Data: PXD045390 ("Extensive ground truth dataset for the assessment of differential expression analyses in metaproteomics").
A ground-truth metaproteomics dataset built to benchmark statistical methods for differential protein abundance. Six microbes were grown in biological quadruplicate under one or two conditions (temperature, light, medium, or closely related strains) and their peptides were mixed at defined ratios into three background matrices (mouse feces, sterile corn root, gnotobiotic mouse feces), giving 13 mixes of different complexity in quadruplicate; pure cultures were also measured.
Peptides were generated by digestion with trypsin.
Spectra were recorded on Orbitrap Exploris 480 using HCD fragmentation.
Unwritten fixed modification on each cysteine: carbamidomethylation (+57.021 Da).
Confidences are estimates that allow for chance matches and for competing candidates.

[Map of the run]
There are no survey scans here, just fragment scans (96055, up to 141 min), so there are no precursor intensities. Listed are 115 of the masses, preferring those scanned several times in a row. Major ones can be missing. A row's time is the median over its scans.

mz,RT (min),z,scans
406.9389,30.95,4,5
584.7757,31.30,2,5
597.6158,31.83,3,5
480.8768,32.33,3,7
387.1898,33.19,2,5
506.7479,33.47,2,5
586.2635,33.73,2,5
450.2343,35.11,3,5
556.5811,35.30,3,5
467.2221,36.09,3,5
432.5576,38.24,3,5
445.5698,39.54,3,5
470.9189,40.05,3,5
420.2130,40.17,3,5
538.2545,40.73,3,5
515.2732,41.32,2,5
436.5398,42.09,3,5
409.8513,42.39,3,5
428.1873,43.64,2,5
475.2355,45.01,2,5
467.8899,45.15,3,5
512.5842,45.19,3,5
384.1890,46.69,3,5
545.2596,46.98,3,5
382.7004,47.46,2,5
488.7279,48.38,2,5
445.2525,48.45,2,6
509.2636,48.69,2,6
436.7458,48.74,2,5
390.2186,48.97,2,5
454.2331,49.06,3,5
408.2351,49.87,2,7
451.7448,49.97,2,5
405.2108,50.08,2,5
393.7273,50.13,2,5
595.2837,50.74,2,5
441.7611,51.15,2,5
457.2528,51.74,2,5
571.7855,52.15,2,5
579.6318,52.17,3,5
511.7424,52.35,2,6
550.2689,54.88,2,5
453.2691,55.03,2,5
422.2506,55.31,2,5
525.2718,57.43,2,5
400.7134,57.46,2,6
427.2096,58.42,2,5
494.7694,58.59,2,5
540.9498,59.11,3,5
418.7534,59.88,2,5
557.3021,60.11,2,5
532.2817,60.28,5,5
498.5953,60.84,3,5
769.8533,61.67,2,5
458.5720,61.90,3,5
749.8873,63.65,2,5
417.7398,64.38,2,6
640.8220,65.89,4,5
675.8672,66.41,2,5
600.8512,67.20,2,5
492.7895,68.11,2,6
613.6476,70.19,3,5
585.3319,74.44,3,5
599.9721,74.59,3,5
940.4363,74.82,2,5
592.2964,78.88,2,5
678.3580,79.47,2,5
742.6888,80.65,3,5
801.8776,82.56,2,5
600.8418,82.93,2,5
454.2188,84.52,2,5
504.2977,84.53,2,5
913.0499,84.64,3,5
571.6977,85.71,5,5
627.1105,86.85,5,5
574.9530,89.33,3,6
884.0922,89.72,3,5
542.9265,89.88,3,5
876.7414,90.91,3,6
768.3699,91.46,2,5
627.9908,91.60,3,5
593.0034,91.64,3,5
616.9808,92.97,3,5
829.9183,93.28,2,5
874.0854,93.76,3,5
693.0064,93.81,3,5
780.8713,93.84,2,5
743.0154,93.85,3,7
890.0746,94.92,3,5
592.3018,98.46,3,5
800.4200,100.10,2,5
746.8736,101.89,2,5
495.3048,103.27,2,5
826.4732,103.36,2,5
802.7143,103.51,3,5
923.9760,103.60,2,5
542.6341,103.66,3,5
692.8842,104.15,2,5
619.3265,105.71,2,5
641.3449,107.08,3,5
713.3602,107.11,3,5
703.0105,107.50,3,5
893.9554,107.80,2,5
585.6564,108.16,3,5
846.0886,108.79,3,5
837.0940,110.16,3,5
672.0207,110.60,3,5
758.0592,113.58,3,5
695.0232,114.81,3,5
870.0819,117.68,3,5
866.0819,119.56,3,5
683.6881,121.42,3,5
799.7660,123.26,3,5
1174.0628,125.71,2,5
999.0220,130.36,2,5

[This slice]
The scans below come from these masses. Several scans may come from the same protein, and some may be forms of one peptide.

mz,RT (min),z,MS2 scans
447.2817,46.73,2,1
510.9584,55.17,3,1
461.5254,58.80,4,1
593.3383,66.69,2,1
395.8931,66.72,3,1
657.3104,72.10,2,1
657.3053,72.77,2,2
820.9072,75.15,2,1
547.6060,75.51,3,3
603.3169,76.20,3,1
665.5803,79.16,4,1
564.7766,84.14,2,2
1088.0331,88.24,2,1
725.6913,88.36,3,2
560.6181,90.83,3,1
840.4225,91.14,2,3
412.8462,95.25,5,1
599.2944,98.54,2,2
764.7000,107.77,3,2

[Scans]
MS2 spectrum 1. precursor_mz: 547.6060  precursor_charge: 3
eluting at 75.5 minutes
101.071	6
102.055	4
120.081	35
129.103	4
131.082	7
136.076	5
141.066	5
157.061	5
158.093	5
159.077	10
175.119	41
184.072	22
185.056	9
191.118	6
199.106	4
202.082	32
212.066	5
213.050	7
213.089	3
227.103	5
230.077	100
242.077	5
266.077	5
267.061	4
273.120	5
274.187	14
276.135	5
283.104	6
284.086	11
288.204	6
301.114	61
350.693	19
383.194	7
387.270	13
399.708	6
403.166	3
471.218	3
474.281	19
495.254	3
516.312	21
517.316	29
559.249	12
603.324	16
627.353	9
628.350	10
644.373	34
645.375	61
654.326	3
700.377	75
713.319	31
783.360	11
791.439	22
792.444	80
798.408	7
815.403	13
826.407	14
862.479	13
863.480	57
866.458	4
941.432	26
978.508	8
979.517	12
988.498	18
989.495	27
Best hit: GTERDPGLDPEWIR (0.99)
Peak labels: 102.06 Imm-E, 131.08 a2, 141.07 b2-H2O, 158.09 y1-NH3, 159.08 b2, 175.12 y1, 288.20 y2, 350.69 y5++, 383.19 int DPGL, 471.22 b9++, 474.28 y3, 559.25 b5, 603.32 y4, 700.38 y5, 713.32 b7, 798.41 a8, 815.40 y6, 826.41 b8, 941.43 b9
Apparently also in the isolation window: NDAFQELVR/2 at m/z 546.28, with 230.08 b2, 274.19 y2, 301.11 b3, 387.27 y3, 516.31 y4, 644.37 y5, 791.44 y6, 862.48 y7

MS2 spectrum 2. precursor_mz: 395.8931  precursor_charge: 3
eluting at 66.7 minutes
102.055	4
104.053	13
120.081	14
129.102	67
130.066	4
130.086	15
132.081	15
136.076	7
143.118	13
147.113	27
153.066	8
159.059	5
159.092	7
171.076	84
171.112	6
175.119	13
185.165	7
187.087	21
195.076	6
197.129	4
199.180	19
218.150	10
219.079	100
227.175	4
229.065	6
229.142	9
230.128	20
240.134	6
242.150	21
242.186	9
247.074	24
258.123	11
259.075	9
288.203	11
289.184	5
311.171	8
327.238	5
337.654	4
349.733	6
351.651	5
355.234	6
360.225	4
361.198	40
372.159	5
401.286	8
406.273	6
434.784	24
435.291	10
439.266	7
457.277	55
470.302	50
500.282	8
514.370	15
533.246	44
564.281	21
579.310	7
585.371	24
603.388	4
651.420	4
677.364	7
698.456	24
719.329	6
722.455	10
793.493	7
Best hit: DMAGLLKPAAAK (0.99)
Peak labels: 104.05 Imm-M, 129.10 y1-H2O, 130.09 y1-NH3, 147.11 y1, 218.15 y2, 219.08 a2, 229.07 b2-H2O, 229.14 y5++, 240.13 int PAA, 242.15 int AGL, 247.07 b2, 289.18 y3, 311.17 int PAAA, 349.73 y7++, 355.23 int AGLL, 360.23 y4, 406.27 y8++, 434.78 y9++, 457.28 y5, 470.30 y10++, 585.37 y6, 698.46 y7

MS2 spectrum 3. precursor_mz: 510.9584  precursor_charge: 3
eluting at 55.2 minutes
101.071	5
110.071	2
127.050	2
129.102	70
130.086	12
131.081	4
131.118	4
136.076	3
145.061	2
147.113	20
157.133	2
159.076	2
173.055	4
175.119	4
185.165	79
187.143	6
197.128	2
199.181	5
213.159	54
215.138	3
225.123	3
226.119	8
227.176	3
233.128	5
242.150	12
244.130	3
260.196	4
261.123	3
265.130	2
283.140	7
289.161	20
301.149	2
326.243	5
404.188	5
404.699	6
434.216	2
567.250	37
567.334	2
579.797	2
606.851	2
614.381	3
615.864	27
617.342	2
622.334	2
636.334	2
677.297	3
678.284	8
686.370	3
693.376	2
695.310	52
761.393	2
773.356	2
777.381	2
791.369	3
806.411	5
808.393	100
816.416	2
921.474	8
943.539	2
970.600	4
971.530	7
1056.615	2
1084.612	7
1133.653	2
Best hit: GDKPYTVRPGSLLK (0.99)
Peak labels: 129.10 y1-H2O, 130.09 y1-NH3, 136.08 Imm-Y, 145.06 a2, 147.11 y1, 173.06 b2, 187.14 y3++, 260.20 y2, 283.14 b3-H2O, 301.15 b3, 567.33 y10++, 579.80 b11++, 606.85 y11-H2O++, 614.38 y6, 615.86 y11++, 636.33 b12++, 970.60 y9, 1133.65 y10
Apparently also in the isolation window: VIIQYDNR/2 at m/z 510.78, with 175.12 y1, 213.16 b2, 289.16 y2, 326.24 b3, 404.19 y3, 567.25 y4, 695.31 y5, 808.39 y6, 921.47 y7

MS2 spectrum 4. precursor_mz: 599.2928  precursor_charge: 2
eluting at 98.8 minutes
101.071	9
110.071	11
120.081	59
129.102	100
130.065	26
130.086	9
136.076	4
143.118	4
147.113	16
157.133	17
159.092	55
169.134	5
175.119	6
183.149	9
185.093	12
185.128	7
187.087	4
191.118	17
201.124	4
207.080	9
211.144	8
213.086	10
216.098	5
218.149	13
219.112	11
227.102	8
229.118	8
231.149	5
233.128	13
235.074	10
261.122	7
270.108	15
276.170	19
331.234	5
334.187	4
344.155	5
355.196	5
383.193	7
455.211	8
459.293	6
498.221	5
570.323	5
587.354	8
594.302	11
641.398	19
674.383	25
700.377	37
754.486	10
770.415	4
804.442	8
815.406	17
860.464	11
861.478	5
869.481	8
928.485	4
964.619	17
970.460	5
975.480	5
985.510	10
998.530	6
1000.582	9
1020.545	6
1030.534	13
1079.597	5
Against scan 1, the neutral mass is about 443.23 Da lighter. Recurring here: scan 1's y1, y5 and y6.
Best hit: DPGLDPEWIR (0.90)
Peak labels: 159.09 Imm-W, 175.12 y1, 185.09 a2, 213.09 b2, 270.11 b3, 355.20 a4, 383.19 b4, 455.21 int LDPE, 498.22 b5, 700.38 y5, 815.41 y6, 928.49 y7, 985.51 y8
Apparently also in the isolation window: FKPYPVHPLPEIDWSQQIAK/4 at m/z 599.07, with 147.11 y1, 218.15 y2, 276.17 b2, 331.23 y3, 459.29 y4, 587.35 y5, 674.38 y6, 860.46 y7, 1079.60 b9

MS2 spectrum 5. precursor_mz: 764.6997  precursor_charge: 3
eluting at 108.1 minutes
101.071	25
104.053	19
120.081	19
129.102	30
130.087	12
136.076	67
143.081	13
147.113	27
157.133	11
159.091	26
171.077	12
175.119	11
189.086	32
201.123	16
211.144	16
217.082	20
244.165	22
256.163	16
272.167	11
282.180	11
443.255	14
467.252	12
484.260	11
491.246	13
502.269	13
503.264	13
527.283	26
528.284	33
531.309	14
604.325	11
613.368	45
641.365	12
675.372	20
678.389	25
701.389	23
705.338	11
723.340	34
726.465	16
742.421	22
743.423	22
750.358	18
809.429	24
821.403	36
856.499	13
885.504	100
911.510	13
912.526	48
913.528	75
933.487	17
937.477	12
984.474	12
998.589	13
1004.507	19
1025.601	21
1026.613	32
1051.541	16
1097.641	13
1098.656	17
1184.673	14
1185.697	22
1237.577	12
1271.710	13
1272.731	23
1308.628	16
Best hit: WHQVAQAYADANQMFGDIVK (0.99)
Peak labels: 101.07 Imm-Q, 104.05 Imm-M, 120.08 Imm-F, 129.10 y1-H2O, 130.09 y1-NH3, 136.08 Imm-Y, 147.11 y1, 159.09 Imm-W, 531.31 y5, 678.39 y6, 750.36 b6, 809.43 y7, 821.40 b7, 937.48 y8, 984.47 b8, 1051.54 y9, 1237.58 y11, 1308.63 y12

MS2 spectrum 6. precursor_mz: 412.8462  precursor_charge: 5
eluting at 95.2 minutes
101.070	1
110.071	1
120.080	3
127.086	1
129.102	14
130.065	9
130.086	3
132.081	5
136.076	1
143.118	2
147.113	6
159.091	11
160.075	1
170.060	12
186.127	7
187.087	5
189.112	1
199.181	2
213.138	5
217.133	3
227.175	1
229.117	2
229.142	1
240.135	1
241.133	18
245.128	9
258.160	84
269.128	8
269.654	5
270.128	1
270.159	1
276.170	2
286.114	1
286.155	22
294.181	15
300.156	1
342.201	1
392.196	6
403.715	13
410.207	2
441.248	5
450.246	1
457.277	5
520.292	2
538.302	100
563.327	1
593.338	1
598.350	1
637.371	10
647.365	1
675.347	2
Compared with scan 2, the neutral mass is about 874.54 Da heavier. Recurring here: that scan's y1, y5 and y5++.
Best hit: AGAHIIALKDMAGLLKPAAAK (0.80)
Peak labels: 101.07 a2, 110.07 Imm-H, 129.10 y1-H2O, 130.09 y1-NH3, 147.11 y1, 229.14 y5++, 450.25 b5, 457.28 y5, 563.33 b6, 593.34 y12++

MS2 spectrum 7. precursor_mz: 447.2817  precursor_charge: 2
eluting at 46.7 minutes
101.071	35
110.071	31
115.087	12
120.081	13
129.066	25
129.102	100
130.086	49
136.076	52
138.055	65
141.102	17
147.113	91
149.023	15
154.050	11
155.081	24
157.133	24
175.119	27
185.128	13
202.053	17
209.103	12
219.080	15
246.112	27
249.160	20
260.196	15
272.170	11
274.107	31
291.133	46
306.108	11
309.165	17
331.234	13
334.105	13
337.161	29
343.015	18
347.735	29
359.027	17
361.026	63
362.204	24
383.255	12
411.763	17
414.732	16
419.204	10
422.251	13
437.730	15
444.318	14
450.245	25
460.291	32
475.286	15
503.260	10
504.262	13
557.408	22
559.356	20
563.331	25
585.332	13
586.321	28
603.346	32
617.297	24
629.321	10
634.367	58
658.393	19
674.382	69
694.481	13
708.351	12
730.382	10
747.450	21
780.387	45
Best hit: AGAHIIALK (0.99)
Peak labels: 101.07 a2, 110.07 Imm-H, 129.07 b2, 129.10 y1-H2O, 130.09 y1-NH3, 147.11 y1, 260.20 y2, 309.17 a4, 331.23 y3, 337.16 b4, 347.74 y6++, 383.26 y7++, 411.76 y8++, 422.25 a5, 444.32 y4, 450.25 b5, 563.33 b6, 634.37 b7, 747.45 b8

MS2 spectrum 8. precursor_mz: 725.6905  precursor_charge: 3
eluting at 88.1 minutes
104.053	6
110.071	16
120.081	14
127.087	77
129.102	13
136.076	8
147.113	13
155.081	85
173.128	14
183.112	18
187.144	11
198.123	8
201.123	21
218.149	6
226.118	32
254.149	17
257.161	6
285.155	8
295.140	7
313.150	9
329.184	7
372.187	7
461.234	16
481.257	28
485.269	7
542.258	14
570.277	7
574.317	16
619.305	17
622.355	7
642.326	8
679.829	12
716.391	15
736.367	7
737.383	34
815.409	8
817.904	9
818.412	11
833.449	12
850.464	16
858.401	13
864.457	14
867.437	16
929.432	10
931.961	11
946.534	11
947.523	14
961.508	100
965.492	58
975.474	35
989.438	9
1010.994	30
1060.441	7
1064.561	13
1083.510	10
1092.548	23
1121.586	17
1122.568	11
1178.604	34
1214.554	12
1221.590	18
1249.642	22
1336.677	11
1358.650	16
Best hit: GPASEVYLHEMPGGQFTNLK (0.99)
Peak labels: 104.05 Imm-M, 110.07 Imm-H, 120.08 Imm-F, 127.09 a2, 129.10 y1-H2O, 136.08 Imm-Y, 147.11 y1, 155.08 b2, 198.12 a3, 226.12 b3, 285.16 a4, 295.14 b4-H2O, 313.15 b4, 481.26 y9++, 542.26 b10++, 622.36 y5, 679.83 y12++, 736.37 y13++, 817.90 y14++, 818.41 y14++ M+1, 864.46 y8, 867.44 y15++, 931.96 y16++, 961.51 y9, 975.47 y17++, 1010.99 y18++, 1083.51 b10, 1092.55 y10, 1214.55 b11, 1221.59 y11, 1358.65 y12
Apparently also in the isolation window: LSAGGVDLYIDQAK/2 at m/z 725.38, with 201.12 b2, 218.15 y2, 329.18 b4, 461.23 y4, 485.27 b6, 574.32 y5, 737.38 y6, 850.46 y7, 965.49 y8, 1064.56 y9, 1121.59 y10, 1178.60 y11, 1249.64 y12, 1336.68 y13

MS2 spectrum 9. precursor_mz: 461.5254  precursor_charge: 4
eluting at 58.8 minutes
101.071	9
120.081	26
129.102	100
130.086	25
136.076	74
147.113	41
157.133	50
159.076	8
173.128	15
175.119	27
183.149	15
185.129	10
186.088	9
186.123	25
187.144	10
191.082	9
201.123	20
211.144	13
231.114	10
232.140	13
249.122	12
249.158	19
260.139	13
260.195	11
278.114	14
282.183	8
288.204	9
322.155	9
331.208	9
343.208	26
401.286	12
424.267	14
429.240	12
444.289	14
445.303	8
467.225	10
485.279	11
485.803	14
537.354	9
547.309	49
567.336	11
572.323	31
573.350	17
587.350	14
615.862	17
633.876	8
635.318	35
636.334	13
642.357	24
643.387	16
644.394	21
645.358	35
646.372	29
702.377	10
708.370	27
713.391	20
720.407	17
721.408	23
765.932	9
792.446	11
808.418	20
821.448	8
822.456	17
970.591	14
Compared with scan 3, this peptide measures about 312.22 Da heavier. The peaks in common include that scan's y1, y2, y3++, y9, y10++ and y11++. Moved by the same mass, divided by the ion's charge: that scan's b2 to 485.28 (b5 here), b12++ to 792.45 (b15++ here).
Best hit: ALKGDKPYTVRPGSLLK (0.99)
Peak labels: 129.10 y1-H2O, 130.09 y1-NH3, 136.08 Imm-Y, 147.11 y1, 157.13 a2, 185.13 b2, 187.14 y3++, 260.20 y2, 485.28 b5, 485.80 y9++, 567.34 y10++, 615.86 y11++, 765.93 y14++, 792.45 b15++, 970.59 y9

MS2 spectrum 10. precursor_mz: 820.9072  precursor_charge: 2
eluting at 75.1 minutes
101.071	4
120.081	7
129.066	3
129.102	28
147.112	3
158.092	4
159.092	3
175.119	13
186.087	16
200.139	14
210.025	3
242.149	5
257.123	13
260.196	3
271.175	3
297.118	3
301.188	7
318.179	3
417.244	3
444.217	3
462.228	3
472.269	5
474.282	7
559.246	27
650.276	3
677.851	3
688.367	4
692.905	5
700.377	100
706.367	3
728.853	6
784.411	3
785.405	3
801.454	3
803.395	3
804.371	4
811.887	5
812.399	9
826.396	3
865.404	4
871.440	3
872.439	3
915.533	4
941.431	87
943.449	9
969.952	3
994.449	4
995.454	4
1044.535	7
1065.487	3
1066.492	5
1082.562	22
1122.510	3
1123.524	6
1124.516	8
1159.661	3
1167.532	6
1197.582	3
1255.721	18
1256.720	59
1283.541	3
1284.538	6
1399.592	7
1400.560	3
The same neutral mass as scan 1, at another charge and at about the same time. Recurring here: that scan's b5, b8, b9, y1, y3 and y5.
Best hit: GTERDPGLDPEWIR (0.90)
Peak labels: 158.09 y1-NH3, 159.09 Imm-W, 175.12 y1, 271.18 y2-NH3, 444.22 b4, 474.28 y3, 559.25 b5, 700.38 y5, 826.40 b8, 941.43 b9, 1082.56 y9, 1167.53 b11, 1197.58 y10

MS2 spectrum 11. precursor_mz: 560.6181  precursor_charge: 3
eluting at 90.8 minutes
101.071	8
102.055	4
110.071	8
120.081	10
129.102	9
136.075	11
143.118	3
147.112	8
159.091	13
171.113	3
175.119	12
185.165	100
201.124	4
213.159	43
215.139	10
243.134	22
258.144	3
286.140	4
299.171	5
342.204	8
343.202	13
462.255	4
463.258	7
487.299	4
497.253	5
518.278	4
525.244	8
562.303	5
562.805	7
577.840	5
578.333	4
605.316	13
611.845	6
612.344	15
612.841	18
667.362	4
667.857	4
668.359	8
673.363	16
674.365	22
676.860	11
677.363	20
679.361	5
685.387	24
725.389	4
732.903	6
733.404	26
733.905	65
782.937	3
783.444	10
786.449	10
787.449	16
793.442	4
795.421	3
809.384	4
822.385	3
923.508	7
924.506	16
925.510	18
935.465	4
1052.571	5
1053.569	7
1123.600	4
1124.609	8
Best hit: GDLGQPPSGWPEALQK (0.90)
Peak labels: 101.07 Imm-Q, 102.06 Imm-E, 129.10 y1-H2O, 147.11 y1, 159.09 Imm-W, 258.14 a3, 286.14 b3, 343.20 y6++, 605.32 y11++, 668.36 y6-NH3, 685.39 y6, 809.38 b9
Apparently also in the isolation window: LVLEVAQHLGENVVR/3 at m/z 559.32, with 175.12 y1, 213.16 b2, 487.30 y4, 673.36 y6, 786.45 y7, 923.51 y8

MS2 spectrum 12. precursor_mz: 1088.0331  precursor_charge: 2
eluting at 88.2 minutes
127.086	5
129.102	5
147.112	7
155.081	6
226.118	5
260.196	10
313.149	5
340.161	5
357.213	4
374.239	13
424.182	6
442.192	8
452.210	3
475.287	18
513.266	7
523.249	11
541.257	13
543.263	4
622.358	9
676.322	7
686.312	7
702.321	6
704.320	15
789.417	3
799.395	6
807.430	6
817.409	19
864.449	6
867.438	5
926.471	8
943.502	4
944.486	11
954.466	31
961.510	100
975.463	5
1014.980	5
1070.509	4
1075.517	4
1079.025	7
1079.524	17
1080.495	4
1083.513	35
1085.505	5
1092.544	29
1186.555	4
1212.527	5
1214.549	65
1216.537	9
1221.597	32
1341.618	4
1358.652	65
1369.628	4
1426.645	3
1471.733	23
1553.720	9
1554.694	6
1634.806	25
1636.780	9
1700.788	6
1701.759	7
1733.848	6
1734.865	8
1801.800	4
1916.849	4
The same neutral mass as scan 8, at another charge and at about the same time. The peaks in common include scan 8's y5, y8, y9, y10, y11, y12, y15++ and y17++.
Best hit: GPASEVYLHEMPGGQFTNLK (0.99)
Peak labels: 127.09 a2, 129.10 y1-H2O, 147.11 y1, 155.08 b2, 226.12 b3, 260.20 y2, 313.15 b4, 340.16 int PGGQ, 357.21 y3-NH3, 374.24 y3, 424.18 b5-H2O, 442.19 b5, 475.29 y4, 513.27 a6, 523.25 b6-H2O, 541.26 b6, 622.36 y5, 686.31 b7-H2O, 704.32 b7, 789.42 y7-H2O, 799.40 b8-H2O, 807.43 y7, 817.41 b8, 864.45 y8, 867.44 y15++, 926.47 a9, 943.50 y9-H2O, 944.49 y9-NH3, 954.47 b9, 961.51 y9, 975.46 y17++, 1014.98 b19++, 1075.52 y10-NH3, 1079.03 p-H2O++, 1079.52 p-NH3++, 1083.51 b10, 1092.54 y10, 1186.56 a11, 1214.55 b11, 1221.60 y11, 1341.62 y12-NH3, 1358.65 y12, 1471.73 y13, 1553.72 b15, 1634.81 y14, 1700.79 b16, 1733.85 y15, 1734.87 y15 M+1, 1801.80 b17

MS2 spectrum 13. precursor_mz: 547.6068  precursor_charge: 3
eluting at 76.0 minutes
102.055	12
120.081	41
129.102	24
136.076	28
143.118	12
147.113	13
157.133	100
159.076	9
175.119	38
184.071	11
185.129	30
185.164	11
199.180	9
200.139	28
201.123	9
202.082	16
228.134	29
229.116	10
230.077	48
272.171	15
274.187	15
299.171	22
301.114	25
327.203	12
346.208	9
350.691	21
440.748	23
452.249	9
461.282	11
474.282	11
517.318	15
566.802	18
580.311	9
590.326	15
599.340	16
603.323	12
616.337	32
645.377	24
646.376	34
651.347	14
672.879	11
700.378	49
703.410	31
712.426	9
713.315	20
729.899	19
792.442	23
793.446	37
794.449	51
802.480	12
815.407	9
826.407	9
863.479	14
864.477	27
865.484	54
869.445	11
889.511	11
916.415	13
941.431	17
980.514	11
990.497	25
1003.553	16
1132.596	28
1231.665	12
The same neutral mass as scan 10, in a different charge state. Shared peaks include scan 10's b8, b9, y1, y3 and y5.
Best hit: GTERDPGLDPEWIR (0.90)
Peak labels: 102.06 Imm-E, 159.08 b2, 175.12 y1, 350.69 y5++, 474.28 y3, 603.32 y4, 700.38 y5, 713.32 b7, 815.41 y6, 826.41 b8, 941.43 b9
Apparently also in the isolation window: AINLVENSVLESAKR/3 at m/z 548.31, with 185.13 b2, 299.17 b3, 461.28 y4, 590.33 y5, 703.41 y6, 802.48 y7, 889.51 y8, 1003.55 y9, 1132.60 y10, 1231.67 y11

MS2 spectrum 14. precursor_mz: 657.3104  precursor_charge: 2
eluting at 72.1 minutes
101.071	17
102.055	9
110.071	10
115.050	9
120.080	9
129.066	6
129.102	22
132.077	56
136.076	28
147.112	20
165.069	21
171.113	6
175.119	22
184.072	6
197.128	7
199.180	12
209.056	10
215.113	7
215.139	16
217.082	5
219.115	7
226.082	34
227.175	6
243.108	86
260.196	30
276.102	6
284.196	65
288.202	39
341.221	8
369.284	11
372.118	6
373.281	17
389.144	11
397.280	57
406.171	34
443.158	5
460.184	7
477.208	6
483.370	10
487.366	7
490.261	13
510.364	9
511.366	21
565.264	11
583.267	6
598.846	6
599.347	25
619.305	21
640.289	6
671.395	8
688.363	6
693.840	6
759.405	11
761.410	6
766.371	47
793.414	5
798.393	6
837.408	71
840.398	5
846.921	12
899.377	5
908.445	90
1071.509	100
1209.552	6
Best hit: NQYAAFESDLR (0.99)
Peak labels: 101.07 Imm-Q, 102.06 Imm-E, 120.08 Imm-F, 136.08 Imm-Y, 175.12 y1, 215.11 a2, 217.08 int ES, 226.08 b2-NH3, 243.11 b2, 288.20 y2, 389.14 b3-NH3, 406.17 b3, 460.18 b4-NH3, 477.21 b4, 490.26 y4, 619.31 y5, 766.37 y6, 837.41 y7, 908.45 y8, 1071.51 y9

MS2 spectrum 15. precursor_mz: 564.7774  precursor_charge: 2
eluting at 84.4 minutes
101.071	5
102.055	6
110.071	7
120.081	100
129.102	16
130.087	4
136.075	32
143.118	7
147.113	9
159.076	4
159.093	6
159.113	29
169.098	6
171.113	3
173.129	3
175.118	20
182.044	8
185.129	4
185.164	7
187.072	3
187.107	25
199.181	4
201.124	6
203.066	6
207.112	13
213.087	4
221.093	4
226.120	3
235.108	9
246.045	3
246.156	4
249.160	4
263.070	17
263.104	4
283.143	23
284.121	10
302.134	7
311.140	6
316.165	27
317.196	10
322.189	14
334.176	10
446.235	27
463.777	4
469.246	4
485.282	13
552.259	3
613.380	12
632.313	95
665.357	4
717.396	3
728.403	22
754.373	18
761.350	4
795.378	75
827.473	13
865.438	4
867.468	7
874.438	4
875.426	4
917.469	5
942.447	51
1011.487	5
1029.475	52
Best hit: VSFYWEAAR (0.99)
Peak labels: 102.06 Imm-E, 120.08 Imm-F, 136.08 Imm-Y, 159.09 Imm-W, 159.11 a2, 169.10 b2-H2O, 175.12 y1, 187.11 b2, 207.11 int SF-CO, 235.11 int SF, 246.16 y2, 283.14 int FY-CO, 311.14 int FY, 316.17 b3-H2O, 317.20 y3, 334.18 b3, 446.24 y4, 632.31 y5, 795.38 y6, 942.45 y7, 1029.48 y8

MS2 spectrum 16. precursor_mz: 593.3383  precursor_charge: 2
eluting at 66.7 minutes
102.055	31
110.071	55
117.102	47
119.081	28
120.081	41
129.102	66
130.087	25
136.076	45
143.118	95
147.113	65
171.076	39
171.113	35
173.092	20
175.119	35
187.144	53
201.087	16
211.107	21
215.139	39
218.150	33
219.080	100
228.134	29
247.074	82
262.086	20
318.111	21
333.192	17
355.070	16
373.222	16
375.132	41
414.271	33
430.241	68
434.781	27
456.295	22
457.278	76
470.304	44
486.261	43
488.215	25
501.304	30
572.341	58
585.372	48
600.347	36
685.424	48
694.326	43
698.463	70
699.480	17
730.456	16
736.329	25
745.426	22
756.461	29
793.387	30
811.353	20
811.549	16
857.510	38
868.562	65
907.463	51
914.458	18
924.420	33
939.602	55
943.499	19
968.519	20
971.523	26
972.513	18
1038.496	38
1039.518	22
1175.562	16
The same neutral mass as scan 2, at another charge and at about the same time. Recurring here: that scan's b2, y1, y2, y5, y6, y7, y9++ and y10++.
Best hit: DMAGLLKPAAAK (0.99)
Peak labels: 129.10 y1-H2O, 130.09 y1-NH3, 147.11 y1, 218.15 y2, 219.08 a2, 247.07 b2, 318.11 b3, 375.13 b4, 434.78 y9++, 457.28 y5, 470.30 y10++, 488.22 b5, 585.37 y6, 698.46 y7, 811.55 y8, 868.56 y9, 939.60 y10, 968.52 b10
Apparently also in the isolation window: GNHTVANVETALASPVAK/3 at m/z 593.65, with 414.27 y4, 501.30 y5, 572.34 y6, 685.42 y7, 694.33 b7, 756.46 y8, 857.51 y9

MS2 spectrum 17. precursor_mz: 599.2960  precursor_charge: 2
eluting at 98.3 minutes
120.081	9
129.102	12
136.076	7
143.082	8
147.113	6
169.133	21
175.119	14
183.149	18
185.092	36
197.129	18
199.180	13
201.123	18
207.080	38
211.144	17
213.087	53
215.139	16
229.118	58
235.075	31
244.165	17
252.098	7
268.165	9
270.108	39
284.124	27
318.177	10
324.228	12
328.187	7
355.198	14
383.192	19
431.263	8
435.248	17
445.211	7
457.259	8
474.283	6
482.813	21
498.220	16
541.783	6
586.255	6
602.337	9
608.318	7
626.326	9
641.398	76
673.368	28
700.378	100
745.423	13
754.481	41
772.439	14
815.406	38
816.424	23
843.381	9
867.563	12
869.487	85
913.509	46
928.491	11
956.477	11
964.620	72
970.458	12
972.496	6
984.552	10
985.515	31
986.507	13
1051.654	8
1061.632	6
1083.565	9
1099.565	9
Same precursor as scan 4 and at about the same time. Shared peaks include that scan's b3, b4, b5, y1, y5, y6, y7 and y8.
Best hit: DPGLDPEWIR (0.99)
Peak labels: 175.12 y1, 185.09 a2, 213.09 b2, 252.10 b3-H2O, 268.17 int PGL, 270.11 b3, 355.20 a4, 383.19 b4, 457.26 y3-NH3, 474.28 y3, 498.22 b5, 541.78 y9++, 700.38 y5, 815.41 y6, 928.49 y7, 985.52 y8
Apparently also in the isolation window: M(+15.99)SPILPLIGGGK/2 at m/z 599.85, with 147.11 y1, 235.08 b2, 318.18 y4, 431.26 y5, 445.21 b4, 641.40 y7, 754.48 y8, 867.56 y9, 964.62 y10, 1051.65 y11

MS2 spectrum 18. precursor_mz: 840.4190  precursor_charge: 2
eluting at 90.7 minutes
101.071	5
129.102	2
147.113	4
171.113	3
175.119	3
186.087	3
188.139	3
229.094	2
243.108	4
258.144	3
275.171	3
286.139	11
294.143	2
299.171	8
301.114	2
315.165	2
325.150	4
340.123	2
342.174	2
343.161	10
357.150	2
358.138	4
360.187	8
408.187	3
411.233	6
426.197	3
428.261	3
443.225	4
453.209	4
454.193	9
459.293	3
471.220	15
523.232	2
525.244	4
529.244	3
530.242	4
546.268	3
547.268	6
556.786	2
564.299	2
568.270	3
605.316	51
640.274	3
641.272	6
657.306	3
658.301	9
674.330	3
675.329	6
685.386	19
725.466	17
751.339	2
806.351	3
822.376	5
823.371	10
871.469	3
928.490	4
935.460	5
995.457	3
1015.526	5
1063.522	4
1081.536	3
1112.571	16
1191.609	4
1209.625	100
The same neutral mass as scan 11, in a different charge state and at about the same time. Recurring here: scan 11's b3, y1, y6 and y11++.
Best hit: GDLGQPPSGWPEALQK (0.99)
Peak labels: 101.07 Imm-Q, 129.10 y1-H2O, 147.11 y1, 171.11 int LG, 186.09 int GQ, 258.14 a3, 275.17 y2, 286.14 b3, 299.17 int LGQ, 315.17 a4, 325.15 b4-H2O, 343.16 b4, 443.23 a5, 453.21 b5-H2O, 454.19 b5-NH3, 459.29 y4, 471.22 b5, 525.24 int PPSGW, 556.79 y10++, 568.27 b6, 605.32 y11++, 685.39 y6, 871.47 y7, 928.49 y8, 995.46 b10, 1015.53 y9, 1112.57 y10, 1191.61 y11-H2O, 1209.63 y11

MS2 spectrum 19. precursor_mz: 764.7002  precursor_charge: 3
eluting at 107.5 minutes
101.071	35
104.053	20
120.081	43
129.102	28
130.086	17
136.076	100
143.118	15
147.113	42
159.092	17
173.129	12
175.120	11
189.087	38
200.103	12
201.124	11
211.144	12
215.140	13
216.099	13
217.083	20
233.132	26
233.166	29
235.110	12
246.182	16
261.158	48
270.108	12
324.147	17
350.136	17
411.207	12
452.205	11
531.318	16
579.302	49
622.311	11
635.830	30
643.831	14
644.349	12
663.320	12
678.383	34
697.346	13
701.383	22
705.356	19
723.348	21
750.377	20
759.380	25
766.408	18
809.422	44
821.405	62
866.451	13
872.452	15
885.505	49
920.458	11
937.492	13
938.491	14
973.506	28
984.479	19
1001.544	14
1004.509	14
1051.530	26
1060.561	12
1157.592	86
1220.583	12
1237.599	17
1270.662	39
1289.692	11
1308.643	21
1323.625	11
The same precursor as scan 5. Shared peaks include scan 5's y1, y5, y6, y7, y8, y9, y11 and y12.
Best hit: WHQVAQAYADANQMFGDIVK (0.99)
Peak labels: 101.07 Imm-Q, 104.05 Imm-M, 120.08 Imm-F, 129.10 y1-H2O, 130.09 y1-NH3, 136.08 Imm-Y, 147.11 y1, 159.09 Imm-W, 246.18 y2, 324.15 b2, 350.14 int YAD, 411.21 b7++, 452.21 b3, 531.32 y5, 622.31 b5, 678.38 y6, 750.38 b6, 809.42 y7, 821.41 b7, 920.46 y8-NH3, 937.49 y8, 938.49 y8 M+1, 984.48 b8, 1051.53 y9, 1220.58 y11-NH3, 1237.60 y11, 1308.64 y12

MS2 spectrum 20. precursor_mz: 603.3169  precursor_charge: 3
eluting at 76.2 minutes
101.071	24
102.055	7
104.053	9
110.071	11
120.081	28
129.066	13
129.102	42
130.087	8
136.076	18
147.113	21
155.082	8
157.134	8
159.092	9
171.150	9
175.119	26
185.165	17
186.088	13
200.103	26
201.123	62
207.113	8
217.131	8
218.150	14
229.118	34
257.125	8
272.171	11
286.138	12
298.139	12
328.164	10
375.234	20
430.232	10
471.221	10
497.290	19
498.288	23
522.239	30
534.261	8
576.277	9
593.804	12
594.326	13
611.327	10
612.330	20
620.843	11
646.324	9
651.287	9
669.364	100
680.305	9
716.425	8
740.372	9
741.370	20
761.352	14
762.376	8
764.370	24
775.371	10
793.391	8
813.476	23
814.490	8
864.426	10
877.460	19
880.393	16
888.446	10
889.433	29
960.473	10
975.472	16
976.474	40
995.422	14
Relative to scan 11, the neutral mass is about 128.10 Da heavier. Shared peaks include scan 11's b3 and y1. Moved by the same mass, divided by the ion's charge: scan 11's y6 to 813.48 (y7 here), y11++ to 669.36 (y12++ here).
Best hit: GDLGQPPSGWPEALQKK (0.90)
Peak labels: 101.07 Imm-Q, 102.06 Imm-E, 129.10 y1-H2O, 130.09 y1-NH3, 147.11 y1, 159.09 Imm-W, 286.14 b3, 298.14 int PEA, 471.22 b5, 612.33 y11-NH3++, 620.84 y11++, 669.36 y12++, 716.43 y6, 813.48 y7

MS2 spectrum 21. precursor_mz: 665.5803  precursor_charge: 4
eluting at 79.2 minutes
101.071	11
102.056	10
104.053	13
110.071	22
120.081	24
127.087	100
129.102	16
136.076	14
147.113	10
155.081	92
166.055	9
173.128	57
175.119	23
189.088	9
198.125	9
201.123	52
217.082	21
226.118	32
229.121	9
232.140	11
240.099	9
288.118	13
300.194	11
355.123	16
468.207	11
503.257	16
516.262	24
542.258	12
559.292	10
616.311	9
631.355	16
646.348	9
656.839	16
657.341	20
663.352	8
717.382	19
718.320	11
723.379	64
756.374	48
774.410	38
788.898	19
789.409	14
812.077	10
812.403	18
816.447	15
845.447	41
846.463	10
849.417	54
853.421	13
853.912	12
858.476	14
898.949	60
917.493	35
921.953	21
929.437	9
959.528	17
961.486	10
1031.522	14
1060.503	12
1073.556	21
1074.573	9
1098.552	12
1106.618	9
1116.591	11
Against scan 12, this peptide measures about 484.24 Da heavier. The peaks in common include that scan's b2 and b3. Shifted by that mass: that scan's y1 to 631.36 (y5 here), y3 to 858.48 (y7 here), y4 to 959.53 (y8 here).
Best hit: GPASEVYLHEMPGGQFTNLKEQAR (0.99)
Peak labels: 101.07 Imm-Q, 102.06 Imm-E, 104.05 Imm-M, 110.07 Imm-H, 120.08 Imm-F, 127.09 a2, 136.08 Imm-Y, 155.08 b2, 175.12 y1, 198.13 a3, 226.12 b3, 288.12 int ASE, 503.26 y4, 542.26 b10++, 631.36 y5, 646.35 y11++, 723.38 y13++, 788.90 y14++, 853.42 y15++, 858.48 y7, 921.95 y16++, 959.53 y8

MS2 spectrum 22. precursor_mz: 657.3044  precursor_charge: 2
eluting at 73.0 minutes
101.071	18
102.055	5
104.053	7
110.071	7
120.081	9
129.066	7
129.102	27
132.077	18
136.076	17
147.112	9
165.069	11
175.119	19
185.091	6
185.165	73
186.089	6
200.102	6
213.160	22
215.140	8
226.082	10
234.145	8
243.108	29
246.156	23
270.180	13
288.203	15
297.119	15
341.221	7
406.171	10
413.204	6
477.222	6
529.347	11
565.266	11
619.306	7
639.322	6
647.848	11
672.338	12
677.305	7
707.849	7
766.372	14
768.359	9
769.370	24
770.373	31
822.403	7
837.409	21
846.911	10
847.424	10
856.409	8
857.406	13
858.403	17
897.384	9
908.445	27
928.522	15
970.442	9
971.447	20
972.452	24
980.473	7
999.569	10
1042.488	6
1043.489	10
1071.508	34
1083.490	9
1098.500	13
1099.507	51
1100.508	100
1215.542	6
The same precursor as scan 14. Recurring here: that scan's b3, y1, y2, y5, y6, y7, y8 and y9.
Best hit: NQYAAFESDLR (0.90)
Peak labels: 101.07 Imm-Q, 102.06 Imm-E, 120.08 Imm-F, 136.08 Imm-Y, 175.12 y1, 226.08 b2-NH3, 243.11 b2, 288.20 y2, 406.17 b3, 619.31 y5, 677.31 b6-H2O, 766.37 y6, 837.41 y7, 908.45 y8, 1071.51 y9

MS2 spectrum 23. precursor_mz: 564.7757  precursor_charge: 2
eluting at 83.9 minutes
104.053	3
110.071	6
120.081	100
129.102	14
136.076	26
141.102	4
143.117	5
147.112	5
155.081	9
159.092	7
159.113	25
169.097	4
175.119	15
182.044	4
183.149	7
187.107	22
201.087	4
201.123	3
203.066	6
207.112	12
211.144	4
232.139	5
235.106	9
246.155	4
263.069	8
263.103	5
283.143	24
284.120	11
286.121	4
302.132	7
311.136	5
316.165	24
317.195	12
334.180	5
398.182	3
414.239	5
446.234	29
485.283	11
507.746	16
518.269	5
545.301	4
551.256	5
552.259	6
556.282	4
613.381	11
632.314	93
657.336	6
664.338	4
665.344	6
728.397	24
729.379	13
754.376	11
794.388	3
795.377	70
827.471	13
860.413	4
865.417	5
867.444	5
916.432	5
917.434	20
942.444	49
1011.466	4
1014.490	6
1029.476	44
The same precursor as scan 15 and at about the same time. The peaks in common include scan 15's y1, y2, y3, y4, y5, y6, y7 and y8.
Best hit: VSFYWEAAR (0.99)
Peak labels: 120.08 Imm-F, 136.08 Imm-Y, 159.09 Imm-W, 159.11 a2, 169.10 b2-H2O, 175.12 y1, 187.11 b2, 201.09 int EA, 207.11 int SF-CO, 235.11 int SF, 246.16 y2, 283.14 int FY-CO, 311.14 int FY, 316.17 b3-H2O, 317.20 y3, 446.23 y4, 632.31 y5, 795.38 y6, 942.44 y7, 1011.47 y8-H2O, 1029.48 y8

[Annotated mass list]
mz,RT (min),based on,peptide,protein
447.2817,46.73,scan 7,AGAHIIALK,Pyruvate carboxylase (Q1MAB7)
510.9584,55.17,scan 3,GDKPYTVRPGSLLK,Pyruvate carboxylase (Q1MAB7)
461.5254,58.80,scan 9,ALKGDKPYTVRPGSLLK,Pyruvate carboxylase (Q1MAB7)
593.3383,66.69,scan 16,DMAGLLKPAAAK,Pyruvate carboxylase (Q1MAB7)
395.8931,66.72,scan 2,DMAGLLKPAAAK,Pyruvate carboxylase (Q1MAB7)
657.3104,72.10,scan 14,NQYAAFESDLR,Pyruvate carboxylase (Q1MAB7)
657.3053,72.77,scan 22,NQYAAFESDLR,Pyruvate carboxylase (Q1MAB7)
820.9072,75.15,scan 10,GTERDPGLDPEWIR,Pyruvate carboxylase (Q1MAB7)
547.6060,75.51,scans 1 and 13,GTERDPGLDPEWIR,Pyruvate carboxylase (Q1MAB7)
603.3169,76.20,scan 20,GDLGQPPSGWPEALQKK,Pyruvate carboxylase (Q1MAB7)
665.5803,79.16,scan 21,GPASEVYLHEMPGGQFTNLKEQAR,Pyruvate carboxylase (Q1MAB7)
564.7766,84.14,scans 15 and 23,VSFYWEAAR,Pyruvate carboxylase (Q1MAB7)
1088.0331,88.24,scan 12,GPASEVYLHEMPGGQFTNLK,Pyruvate carboxylase (Q1MAB7)
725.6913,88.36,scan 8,GPASEVYLHEMPGGQFTNLK,Pyruvate carboxylase (Q1MAB7)
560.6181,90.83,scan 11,GDLGQPPSGWPEALQK,Pyruvate carboxylase (Q1MAB7)
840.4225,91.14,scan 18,GDLGQPPSGWPEALQK,Pyruvate carboxylase (Q1MAB7)
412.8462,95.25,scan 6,AGAHIIALKDMAGLLKPAAAK (uncertain),"Pyruvate carboxylase (Q1MAB7), if the peptide is right"
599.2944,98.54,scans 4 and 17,DPGLDPEWIR,Pyruvate carboxylase (Q1MAB7)
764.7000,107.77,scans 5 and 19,WHQVAQAYADANQMFGDIVK,Pyruvate carboxylase (Q1MAB7)

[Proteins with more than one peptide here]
- Scans 1, 2, 3, 4, 5, 7, 8, 9, 10, 11, 12, 13, 14, 15, 16, 17, 18, 19, 20, 21, 22 and 23: 13 peptides of Pyruvate carboxylase (RL4638, Q1MAB7, Rhizobium johnstonii). These scans cover residues 710-730, 795-808, 810-853, 861-880 and 924-957 of its 1154 residues. Scan 6 may belong here too.